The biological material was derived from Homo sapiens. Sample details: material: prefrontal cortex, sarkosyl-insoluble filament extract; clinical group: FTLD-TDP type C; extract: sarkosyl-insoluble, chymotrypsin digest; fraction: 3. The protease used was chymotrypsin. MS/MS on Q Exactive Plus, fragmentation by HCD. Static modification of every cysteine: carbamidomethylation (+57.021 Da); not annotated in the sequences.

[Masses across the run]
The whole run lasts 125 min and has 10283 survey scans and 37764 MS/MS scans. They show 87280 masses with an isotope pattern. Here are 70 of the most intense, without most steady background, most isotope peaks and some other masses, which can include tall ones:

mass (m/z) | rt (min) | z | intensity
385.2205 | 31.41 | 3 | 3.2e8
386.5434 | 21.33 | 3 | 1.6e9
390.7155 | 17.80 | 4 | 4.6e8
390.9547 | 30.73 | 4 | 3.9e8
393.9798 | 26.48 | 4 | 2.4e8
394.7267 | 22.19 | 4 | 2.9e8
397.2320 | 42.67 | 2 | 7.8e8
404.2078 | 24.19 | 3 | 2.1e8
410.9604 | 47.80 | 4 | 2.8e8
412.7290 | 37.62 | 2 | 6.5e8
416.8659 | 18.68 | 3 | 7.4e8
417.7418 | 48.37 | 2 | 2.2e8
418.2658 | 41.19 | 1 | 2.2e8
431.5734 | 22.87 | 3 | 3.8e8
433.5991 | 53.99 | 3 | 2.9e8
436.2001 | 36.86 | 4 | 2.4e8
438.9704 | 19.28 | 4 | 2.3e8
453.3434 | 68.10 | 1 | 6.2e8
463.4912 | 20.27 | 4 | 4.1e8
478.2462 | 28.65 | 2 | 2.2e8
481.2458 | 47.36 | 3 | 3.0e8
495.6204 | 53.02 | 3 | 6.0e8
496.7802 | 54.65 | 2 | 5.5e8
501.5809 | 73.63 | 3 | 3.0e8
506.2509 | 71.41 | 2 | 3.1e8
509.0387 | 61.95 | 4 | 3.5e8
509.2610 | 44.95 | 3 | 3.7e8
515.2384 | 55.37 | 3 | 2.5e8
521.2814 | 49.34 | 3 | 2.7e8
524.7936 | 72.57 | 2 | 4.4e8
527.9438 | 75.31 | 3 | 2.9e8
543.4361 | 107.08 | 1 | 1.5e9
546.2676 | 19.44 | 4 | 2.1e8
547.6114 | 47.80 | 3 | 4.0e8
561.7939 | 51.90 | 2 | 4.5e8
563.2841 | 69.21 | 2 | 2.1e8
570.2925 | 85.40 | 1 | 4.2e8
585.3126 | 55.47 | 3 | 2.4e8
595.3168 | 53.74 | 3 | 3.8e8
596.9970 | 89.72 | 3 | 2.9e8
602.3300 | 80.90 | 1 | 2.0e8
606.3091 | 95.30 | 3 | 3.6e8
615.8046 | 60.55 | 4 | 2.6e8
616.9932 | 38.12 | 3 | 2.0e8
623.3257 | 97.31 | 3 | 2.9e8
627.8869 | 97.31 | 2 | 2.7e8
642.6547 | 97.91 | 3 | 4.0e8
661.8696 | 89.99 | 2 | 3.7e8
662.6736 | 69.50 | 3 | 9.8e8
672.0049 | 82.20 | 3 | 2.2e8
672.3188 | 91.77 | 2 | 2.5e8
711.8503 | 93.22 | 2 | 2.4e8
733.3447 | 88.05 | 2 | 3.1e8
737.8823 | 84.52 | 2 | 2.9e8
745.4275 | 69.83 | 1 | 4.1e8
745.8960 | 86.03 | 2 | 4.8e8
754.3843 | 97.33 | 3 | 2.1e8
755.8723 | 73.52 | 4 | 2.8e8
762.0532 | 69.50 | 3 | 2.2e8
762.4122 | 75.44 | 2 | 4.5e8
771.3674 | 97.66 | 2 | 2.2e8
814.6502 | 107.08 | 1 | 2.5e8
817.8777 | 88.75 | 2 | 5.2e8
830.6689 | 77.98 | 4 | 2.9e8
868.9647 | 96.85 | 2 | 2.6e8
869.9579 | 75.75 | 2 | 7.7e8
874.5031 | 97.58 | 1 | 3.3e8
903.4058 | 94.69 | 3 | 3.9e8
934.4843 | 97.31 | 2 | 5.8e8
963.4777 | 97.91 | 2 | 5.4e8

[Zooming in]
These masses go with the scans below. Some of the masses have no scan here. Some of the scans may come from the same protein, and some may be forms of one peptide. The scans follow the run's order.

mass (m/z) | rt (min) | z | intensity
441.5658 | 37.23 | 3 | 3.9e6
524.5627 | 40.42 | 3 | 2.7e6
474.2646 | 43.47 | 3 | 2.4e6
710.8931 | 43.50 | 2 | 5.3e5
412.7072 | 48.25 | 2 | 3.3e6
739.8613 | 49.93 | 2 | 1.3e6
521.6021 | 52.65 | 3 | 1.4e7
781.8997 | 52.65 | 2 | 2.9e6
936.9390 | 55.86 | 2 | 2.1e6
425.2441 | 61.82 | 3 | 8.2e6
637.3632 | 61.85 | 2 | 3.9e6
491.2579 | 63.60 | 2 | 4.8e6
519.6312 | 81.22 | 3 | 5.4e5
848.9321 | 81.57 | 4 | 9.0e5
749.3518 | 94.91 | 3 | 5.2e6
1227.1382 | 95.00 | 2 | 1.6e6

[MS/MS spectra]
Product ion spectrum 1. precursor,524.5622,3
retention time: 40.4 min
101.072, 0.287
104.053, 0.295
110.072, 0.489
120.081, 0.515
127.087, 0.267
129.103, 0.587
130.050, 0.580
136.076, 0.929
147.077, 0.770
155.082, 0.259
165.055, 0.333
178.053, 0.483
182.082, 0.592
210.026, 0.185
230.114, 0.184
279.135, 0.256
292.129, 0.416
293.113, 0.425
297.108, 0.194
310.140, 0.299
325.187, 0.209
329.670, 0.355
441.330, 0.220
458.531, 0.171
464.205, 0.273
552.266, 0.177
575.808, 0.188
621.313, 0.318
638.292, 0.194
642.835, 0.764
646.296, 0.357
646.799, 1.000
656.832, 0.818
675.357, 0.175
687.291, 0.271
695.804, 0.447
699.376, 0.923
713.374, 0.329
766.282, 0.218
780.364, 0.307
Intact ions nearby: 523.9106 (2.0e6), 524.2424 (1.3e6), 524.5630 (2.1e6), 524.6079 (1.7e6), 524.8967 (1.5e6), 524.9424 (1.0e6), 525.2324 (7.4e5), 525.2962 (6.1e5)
Call: KRFQDMMGHGSDY, 0.90
Source protein: X-ray repair cross-complementing protein 6 (XRCC6, P12956)
Ion assignments:
136.076,Y immonium
182.082,y1
120.081,F immonium
110.072,H immonium
695.804,b12++
329.670,b5-NH3++
104.053,M immonium
101.072,Q immonium
687.291,b12-NH3++
766.282,y7
297.108,y2
638.292,b11++
675.357,b5

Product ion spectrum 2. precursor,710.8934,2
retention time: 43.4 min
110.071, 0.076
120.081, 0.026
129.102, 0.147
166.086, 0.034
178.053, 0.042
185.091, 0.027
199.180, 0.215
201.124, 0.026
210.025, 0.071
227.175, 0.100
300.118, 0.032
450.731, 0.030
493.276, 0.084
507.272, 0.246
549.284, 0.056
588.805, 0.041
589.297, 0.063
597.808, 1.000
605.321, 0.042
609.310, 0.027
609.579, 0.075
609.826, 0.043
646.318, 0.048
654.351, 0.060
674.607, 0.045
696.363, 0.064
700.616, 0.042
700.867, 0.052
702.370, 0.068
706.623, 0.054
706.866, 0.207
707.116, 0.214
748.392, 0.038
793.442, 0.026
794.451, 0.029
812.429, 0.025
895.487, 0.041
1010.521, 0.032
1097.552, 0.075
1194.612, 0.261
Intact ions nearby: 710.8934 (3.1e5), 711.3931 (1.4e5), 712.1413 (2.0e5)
Call: LLPSDTKRSQIY, 0.99
Source protein: X-ray repair cross-complementing protein 6 (XRCC6, P12956)
Ion assignments:
597.808,y10++
1194.612,y10
199.180,a2
227.175,b2
1097.552,y9
589.297,y10-NH3++
654.351,y11++
549.284,y9++
588.805,y10-H2O++
1010.521,y8
300.118,int PSD
794.451,y6
185.091,int PS

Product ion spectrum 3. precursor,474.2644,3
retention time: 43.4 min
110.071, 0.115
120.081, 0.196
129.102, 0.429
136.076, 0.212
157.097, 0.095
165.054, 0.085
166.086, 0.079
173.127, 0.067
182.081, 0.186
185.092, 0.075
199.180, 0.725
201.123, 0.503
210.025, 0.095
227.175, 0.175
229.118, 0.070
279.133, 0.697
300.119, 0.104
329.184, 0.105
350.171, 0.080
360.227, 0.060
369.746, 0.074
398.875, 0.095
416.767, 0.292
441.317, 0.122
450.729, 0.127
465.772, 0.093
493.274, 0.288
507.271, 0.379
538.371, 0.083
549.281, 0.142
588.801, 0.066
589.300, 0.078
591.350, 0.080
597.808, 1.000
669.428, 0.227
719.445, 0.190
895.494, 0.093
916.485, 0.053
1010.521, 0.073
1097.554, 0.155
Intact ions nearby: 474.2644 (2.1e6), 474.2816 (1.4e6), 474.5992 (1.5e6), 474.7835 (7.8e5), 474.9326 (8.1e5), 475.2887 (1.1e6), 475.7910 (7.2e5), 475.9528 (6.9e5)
The same neutral mass as scan 2, at another charge and at about the same time. Recurring here: that scan's b2, y8, y9, y9++ and y10++.
Call: LLPSDTKRSQIY, 0.90
Source protein: X-ray repair cross-complementing protein 6 (XRCC6, P12956)
Ion assignments:
597.808,y10++
199.180,a2
136.076,Y immonium
182.081,y1
227.175,b2
1097.554,y9
549.281,y9++
300.119,int PSD
398.875,y10+++
895.494,y7
589.300,y10-NH3++
1010.521,y8
588.801,y10-H2O++

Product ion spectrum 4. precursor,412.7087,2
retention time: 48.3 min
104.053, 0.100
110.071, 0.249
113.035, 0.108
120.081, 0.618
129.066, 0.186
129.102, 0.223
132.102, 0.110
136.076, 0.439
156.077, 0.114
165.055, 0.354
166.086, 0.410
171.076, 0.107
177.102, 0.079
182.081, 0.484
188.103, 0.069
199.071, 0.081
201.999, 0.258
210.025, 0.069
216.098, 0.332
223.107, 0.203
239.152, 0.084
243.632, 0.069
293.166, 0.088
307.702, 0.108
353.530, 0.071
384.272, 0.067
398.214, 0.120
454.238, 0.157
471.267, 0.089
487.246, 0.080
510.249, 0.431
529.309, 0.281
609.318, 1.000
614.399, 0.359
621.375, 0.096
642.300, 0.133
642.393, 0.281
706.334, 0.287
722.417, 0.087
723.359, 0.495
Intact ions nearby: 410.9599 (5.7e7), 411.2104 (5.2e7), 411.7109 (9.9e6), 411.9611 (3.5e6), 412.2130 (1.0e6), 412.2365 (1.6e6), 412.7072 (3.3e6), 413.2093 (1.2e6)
Call: TNVRMGF, 0.99
Source protein: Adenosine 5'-monophosphoramidase HINT3 (HINT3, Q9NQE9)
Ion assignments:
609.318,y5
120.081,F immonium
723.359,y6
510.249,y4
166.086,y1
216.098,b2
706.334,y6-NH3
223.107,y2
454.238,b4-NH3
642.300,b6-NH3
104.053,M immonium
471.267,b4
199.071,b2-NH3
188.103,a2

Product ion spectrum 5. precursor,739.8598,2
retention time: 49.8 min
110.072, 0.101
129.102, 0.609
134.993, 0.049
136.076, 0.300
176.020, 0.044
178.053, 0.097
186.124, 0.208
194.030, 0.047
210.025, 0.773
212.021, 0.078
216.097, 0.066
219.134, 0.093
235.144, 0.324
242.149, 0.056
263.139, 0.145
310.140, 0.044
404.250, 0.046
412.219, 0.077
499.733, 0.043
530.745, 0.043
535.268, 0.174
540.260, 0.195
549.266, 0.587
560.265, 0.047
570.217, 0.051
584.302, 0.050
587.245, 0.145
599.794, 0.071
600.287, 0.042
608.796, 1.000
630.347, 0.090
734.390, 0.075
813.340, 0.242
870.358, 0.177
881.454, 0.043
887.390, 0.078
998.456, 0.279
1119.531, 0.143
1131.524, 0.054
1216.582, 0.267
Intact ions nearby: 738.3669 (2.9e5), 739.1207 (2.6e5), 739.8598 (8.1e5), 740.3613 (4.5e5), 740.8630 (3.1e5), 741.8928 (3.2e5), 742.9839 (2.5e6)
Call: VYPPDYNPEGKVT, 0.90
Source protein: X-ray repair cross-complementing protein 6 (XRCC6, P12956)
Ion assignments:
608.796,y11++
235.144,a2
136.076,Y immonium
1216.582,y11
587.245,int PPDYN
263.139,b2
1119.531,y10
219.134,y2
630.347,y6
412.219,int PEGK
599.794,y11-H2O++
560.265,y10++
404.250,y4
310.140,int PPD
600.287,y11-NH3++

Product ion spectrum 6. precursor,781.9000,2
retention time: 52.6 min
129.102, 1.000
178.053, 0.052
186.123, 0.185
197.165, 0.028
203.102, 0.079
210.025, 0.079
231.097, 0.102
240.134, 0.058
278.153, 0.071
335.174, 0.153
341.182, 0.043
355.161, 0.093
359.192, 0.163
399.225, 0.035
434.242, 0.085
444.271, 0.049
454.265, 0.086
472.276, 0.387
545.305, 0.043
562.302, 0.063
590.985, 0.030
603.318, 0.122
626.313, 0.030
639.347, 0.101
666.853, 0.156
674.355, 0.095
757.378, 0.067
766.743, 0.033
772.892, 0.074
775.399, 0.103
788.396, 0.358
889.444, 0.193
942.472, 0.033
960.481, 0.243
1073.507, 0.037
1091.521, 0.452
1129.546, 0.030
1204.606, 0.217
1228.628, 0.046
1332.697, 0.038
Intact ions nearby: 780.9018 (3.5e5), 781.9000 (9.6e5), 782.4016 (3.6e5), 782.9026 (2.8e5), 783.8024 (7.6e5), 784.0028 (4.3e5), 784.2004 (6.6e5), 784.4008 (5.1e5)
Call: TEKIMATPEQVGKM, 0.99
Source protein: X-ray repair cross-complementing protein 6 (XRCC6, P12956)
Ion assignments:
1091.521,y10
472.276,b4
788.396,y7
960.481,y9
1204.606,y11
889.444,y8
186.123,int GK
359.192,b3
666.853,y12++
335.174,y3
603.318,b5
775.399,b7
231.097,b2
639.347,int PEQVGK
674.355,b6
355.161,int PEQ
454.265,b4-H2O
434.242,y4
203.102,a2
772.892,parent-H2O++
278.153,y2
562.302,y5
1228.628,b11
341.182,b3-H2O
1332.697,y12
1073.507,y10-H2O
942.472,y9-H2O
1129.546,b10

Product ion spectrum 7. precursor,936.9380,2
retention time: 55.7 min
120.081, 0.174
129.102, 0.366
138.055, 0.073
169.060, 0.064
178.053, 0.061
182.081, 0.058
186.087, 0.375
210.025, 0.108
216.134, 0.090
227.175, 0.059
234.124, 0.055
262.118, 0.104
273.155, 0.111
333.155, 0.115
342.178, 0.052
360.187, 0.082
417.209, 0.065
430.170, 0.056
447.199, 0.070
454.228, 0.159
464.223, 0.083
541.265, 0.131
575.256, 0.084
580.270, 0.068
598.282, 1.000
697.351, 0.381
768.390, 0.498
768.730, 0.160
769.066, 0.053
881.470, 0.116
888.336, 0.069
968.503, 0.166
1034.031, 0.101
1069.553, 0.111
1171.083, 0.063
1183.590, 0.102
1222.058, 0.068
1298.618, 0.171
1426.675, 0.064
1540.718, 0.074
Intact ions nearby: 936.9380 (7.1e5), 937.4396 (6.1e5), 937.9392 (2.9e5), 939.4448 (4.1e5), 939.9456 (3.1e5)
Call: ANFNQDNTSLAVGSKSGY, 0.99
Source protein: Isoform 2 of WD repeat domain phosphoinositide-interacting protein 2 (WIPI2, Q9Y4P8-2)
Ion assignments:
598.282,y6
768.390,y8
697.351,y7
186.087,b2
120.081,F immonium
1298.618,y13
968.503,y10
454.228,y4
541.265,y5
881.470,y9
333.155,b3
1069.553,y11
273.155,int GSK
262.118,int NF
1183.590,y12
216.134,int SK
575.256,b5
360.187,int GSKS
1540.718,y15
447.199,b4
580.270,y6-H2O
169.060,b2-NH3
1426.675,y14
182.081,y1
430.170,b4-NH3
234.124,int NF-CO

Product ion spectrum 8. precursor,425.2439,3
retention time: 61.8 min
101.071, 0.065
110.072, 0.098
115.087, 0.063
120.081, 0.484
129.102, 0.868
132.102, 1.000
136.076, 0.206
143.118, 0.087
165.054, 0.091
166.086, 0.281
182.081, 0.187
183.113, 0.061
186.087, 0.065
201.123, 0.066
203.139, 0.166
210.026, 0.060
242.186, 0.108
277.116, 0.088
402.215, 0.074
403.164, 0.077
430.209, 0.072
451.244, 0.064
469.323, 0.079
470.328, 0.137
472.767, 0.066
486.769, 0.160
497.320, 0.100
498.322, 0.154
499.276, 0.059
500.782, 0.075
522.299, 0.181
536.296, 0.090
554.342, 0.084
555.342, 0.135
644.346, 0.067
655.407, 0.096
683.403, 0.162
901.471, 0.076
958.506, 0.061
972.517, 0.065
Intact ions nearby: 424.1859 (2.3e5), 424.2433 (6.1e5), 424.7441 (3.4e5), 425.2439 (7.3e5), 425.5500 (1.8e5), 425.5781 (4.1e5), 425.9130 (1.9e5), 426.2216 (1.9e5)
Call: IKCLEKEVAAL, 0.99
Source protein: X-ray repair cross-complementing protein 6 (XRCC6, P12956)
Ion assignments:
132.102,y1
203.139,y2
242.186,b2
536.296,b9++
403.164,int CLE
901.471,b7
500.782,b8++
402.215,b3
644.346,b5
451.244,b7++

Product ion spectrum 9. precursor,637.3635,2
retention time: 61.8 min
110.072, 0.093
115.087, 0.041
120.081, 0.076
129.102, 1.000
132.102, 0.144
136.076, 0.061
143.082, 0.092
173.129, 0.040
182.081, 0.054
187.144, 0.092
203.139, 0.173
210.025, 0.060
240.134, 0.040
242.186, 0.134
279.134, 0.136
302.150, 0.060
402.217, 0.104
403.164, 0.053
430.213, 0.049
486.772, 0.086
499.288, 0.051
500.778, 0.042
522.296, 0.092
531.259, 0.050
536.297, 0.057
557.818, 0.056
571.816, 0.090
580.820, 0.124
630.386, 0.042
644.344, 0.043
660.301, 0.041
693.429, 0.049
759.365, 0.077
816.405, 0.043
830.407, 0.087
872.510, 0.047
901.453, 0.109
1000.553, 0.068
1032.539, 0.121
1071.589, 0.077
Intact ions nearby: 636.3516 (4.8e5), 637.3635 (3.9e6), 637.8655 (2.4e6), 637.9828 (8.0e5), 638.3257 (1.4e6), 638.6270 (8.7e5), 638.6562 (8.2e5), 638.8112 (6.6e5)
Same neutral mass as scan 8, at another charge and at about the same time. Shared peaks include scan 8's b2, b3, b5, b8++, b9++, y1 and y2.
Call: IKCLEKEVAAL, 0.99
Source protein: X-ray repair cross-complementing protein 6 (XRCC6, P12956)
Ion assignments:
203.139,y2
132.102,y1
242.186,b2
580.820,y10++
1032.539,y9
402.217,b3
571.816,b10++
1071.589,b9
1000.553,b8
536.297,b9++
403.164,int CLE
531.259,int KCLE
872.510,y8
644.344,b5
500.778,b8++
630.386,y6

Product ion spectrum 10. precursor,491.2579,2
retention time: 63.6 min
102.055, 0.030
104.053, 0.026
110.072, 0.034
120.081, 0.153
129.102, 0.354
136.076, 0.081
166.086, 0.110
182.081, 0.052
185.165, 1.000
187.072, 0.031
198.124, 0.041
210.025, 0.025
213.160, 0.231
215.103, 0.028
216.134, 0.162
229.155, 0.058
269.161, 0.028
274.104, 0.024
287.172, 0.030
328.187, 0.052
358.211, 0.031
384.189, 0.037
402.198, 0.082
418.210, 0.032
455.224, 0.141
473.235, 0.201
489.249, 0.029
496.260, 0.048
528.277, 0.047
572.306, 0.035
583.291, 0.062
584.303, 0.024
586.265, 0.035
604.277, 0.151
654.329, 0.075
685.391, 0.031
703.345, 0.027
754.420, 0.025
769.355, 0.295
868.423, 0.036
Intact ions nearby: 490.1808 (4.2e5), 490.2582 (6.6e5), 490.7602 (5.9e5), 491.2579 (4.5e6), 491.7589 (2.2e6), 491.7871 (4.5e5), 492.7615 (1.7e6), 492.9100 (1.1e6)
Call: LVDASKAMF, 0.99
Source protein: X-ray repair cross-complementing protein 6 (XRCC6, P12956)
Ion assignments:
185.165,a2
769.355,y7
213.160,b2
216.134,int SK
120.081,F immonium
166.086,y1
402.198,int DASK
654.329,y6
583.291,y5
328.187,b3
496.260,y4
198.124,int SK-H2O
868.423,y8
418.210,int SKAM
358.211,int ASKA
685.391,b7
187.072,int DA
287.172,int ASK
215.103,int VD
269.161,int ASK-H2O
104.053,M immonium
274.104,int DAS

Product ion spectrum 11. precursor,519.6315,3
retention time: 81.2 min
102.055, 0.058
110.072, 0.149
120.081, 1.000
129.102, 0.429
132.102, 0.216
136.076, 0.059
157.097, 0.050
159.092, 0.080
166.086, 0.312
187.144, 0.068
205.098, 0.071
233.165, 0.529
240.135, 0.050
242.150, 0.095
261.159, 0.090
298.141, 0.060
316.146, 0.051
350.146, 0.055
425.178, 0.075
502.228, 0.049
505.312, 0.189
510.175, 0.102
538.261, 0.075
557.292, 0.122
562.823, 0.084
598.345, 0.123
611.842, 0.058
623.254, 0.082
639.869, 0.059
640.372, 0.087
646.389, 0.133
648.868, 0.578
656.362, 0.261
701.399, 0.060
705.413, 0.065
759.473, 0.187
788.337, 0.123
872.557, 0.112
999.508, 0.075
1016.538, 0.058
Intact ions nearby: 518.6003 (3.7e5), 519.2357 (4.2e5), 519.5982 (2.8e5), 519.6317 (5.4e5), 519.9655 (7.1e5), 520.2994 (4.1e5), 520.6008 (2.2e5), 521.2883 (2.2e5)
Call: FITADHLIEKLRT, 0.99
Source protein: Adenosine 5'-monophosphoramidase HINT3 (HINT3, Q9NQE9)
Ion assignments:
120.081,F immonium
648.868,y11++
233.165,a2
505.312,y8++
759.473,y6
110.072,H immonium
646.389,y5
598.345,y10++
872.557,y7
261.159,b2
640.372,y11-H2O++ iso1
562.823,y9++
425.178,int TADH
705.413,y12++
639.869,y11-H2O++
102.055,y1-H2O

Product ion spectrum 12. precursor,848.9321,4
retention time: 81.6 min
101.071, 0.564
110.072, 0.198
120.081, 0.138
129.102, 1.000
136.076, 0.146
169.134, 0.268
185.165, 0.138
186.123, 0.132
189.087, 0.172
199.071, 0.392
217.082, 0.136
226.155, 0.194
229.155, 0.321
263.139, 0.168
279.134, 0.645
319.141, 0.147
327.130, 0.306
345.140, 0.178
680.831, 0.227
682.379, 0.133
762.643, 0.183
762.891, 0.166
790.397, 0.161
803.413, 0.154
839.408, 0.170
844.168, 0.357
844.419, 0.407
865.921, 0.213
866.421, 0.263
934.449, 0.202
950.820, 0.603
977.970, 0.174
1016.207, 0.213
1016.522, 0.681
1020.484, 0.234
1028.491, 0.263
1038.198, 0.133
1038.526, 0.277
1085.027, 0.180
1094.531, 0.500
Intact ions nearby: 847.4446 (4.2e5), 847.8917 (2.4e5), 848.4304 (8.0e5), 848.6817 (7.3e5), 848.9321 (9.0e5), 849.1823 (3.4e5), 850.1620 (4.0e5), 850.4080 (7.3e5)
Call: DTQPVPKLDEVITSHGAIEPDKDNVRQEPY isolated at M+2, 0.90
Source protein: Glycylpeptide N-tetradecanoyltransferase 2 (NMT2, O60551)
Ion assignments:
279.134,y2
950.820,y25+++
101.071,Q immonium
844.419,parent-NH3++++ iso1
199.071,b2-H2O
844.168,parent-NH3++++
327.130,b3-H2O
1038.526,b28+++ iso1
866.421,y15++ iso1
1028.491,y18++
1020.484,y8
680.831,y11++
865.921,y15++
934.449,y16++
110.072,H immonium
226.155,int PK
1085.027,y19++
345.140,b3
977.970,y17++
189.087,a2
136.076,Y immonium
217.082,b2
682.379,int PKLDEV
1038.198,b28+++

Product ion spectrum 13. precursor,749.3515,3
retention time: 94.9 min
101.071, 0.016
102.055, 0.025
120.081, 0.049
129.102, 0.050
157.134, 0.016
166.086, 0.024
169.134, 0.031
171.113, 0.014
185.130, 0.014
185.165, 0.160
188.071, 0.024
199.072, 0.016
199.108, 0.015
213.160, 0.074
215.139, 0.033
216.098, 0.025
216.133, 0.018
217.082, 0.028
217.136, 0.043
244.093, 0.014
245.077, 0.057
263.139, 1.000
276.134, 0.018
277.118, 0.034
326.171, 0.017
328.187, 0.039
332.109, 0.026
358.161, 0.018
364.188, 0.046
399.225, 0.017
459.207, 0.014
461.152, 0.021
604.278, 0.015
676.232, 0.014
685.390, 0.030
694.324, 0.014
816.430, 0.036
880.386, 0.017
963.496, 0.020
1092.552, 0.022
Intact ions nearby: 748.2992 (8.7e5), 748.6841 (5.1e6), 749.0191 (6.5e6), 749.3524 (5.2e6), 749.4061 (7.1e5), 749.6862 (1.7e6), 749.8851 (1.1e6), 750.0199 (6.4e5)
Call: LVDASKAMFESQSEDELTPF isolated at M+2, 0.98
Source protein: X-ray repair cross-complementing protein 6 (XRCC6, P12956)
Ion assignments:
263.139,y2
185.165,a2
213.160,b2
245.077,int ED
120.081,F immonium
364.188,y3
328.187,b3
816.430,b8
277.118,int FE
215.139,int LT
685.390,b7
217.082,int ES
332.109,int SED
102.055,E immonium
216.098,int SQ
166.086,y1
461.152,int SEDE
963.496,b9
358.161,int DEL
216.133,int SK
399.225,b4
101.071,Q immonium
199.072,int ES-H2O
199.108,int TP
459.207,int DELT
171.113,int TP-CO

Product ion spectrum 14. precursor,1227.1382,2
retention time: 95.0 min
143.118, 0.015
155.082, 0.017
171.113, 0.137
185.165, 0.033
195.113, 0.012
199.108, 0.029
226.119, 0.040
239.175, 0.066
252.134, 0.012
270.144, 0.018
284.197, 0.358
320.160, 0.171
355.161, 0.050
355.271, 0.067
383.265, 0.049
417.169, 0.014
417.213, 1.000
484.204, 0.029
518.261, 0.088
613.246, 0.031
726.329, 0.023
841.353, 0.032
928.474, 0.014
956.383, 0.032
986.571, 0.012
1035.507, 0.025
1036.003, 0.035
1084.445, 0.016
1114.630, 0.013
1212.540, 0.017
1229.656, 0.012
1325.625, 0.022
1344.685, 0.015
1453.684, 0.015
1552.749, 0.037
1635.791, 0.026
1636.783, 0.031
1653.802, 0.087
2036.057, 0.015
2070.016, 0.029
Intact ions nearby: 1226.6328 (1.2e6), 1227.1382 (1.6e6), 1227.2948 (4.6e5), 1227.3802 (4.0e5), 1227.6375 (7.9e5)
Call: VALVPQEEELDDQKIQVTPPGF isolated at M+1, 0.90
Source protein: X-ray repair cross-complementing protein 6 (XRCC6, P12956)
Ion assignments:
417.213,y4
284.197,b3
320.160,y3
171.113,b2
518.261,y5
355.271,a4
355.161,int PQE
383.265,b4
226.119,int PQ
1036.003,y18++ iso1
613.246,int PQEEE
484.204,int PQEE
199.108,int TP
2070.016,y18
1035.507,y18++
726.329,int PQEEEL
155.082,int PG
1344.685,y12
143.118,a2
2036.057,b18
1114.630,y10
252.134,int PPG
195.113,int PP
1229.656,y11
986.571,y9

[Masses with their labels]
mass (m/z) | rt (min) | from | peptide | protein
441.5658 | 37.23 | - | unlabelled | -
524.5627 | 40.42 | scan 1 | KRFQDMMGHGSDY | XRCC6
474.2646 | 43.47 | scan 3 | LLPSDTKRSQIY | XRCC6
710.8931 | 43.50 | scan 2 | LLPSDTKRSQIY | XRCC6
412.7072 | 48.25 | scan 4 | TNVRMGF | HINT3
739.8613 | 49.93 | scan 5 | VYPPDYNPEGKVT | XRCC6
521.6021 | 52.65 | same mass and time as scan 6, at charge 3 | TEKIMATPEQVGKM | XRCC6
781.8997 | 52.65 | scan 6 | TEKIMATPEQVGKM | XRCC6
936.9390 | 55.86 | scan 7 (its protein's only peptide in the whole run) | ANFNQDNTSLAVGSKSGY | WIPI2 (rests on one peptide)
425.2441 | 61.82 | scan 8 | IKCLEKEVAAL | XRCC6
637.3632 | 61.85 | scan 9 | IKCLEKEVAAL | XRCC6
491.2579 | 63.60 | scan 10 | LVDASKAMF | XRCC6
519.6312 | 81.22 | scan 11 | FITADHLIEKLRT | HINT3
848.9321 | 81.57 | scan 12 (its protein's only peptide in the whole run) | DTQPVPKLDEVITSHGAIEPDKDNVRQEPY isolated at M+2 | NMT2 (rests on one peptide)
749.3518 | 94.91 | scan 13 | LVDASKAMFESQSEDELTPF isolated at M+2 | XRCC6
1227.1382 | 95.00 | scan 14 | VALVPQEEELDDQKIQVTPPGF isolated at M+1 | XRCC6

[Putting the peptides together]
- Scans 1, 2, 3, 5, 6, 8, 9, 10, 13 and 14: 8 peptides of X-ray repair cross-complementing protein 6 (XRCC6, P12956). These scans cover residues 41-60, 129-141, 311-322, 387-397, 411-432, 449-462 and 529-541 of its 609 residues.
- Scans 4 and 11: 2 peptides of Adenosine 5'-monophosphoramidase HINT3 (HINT3, Q9NQE9). These scans cover residues 127-133 and 170-182 of its 182 residues.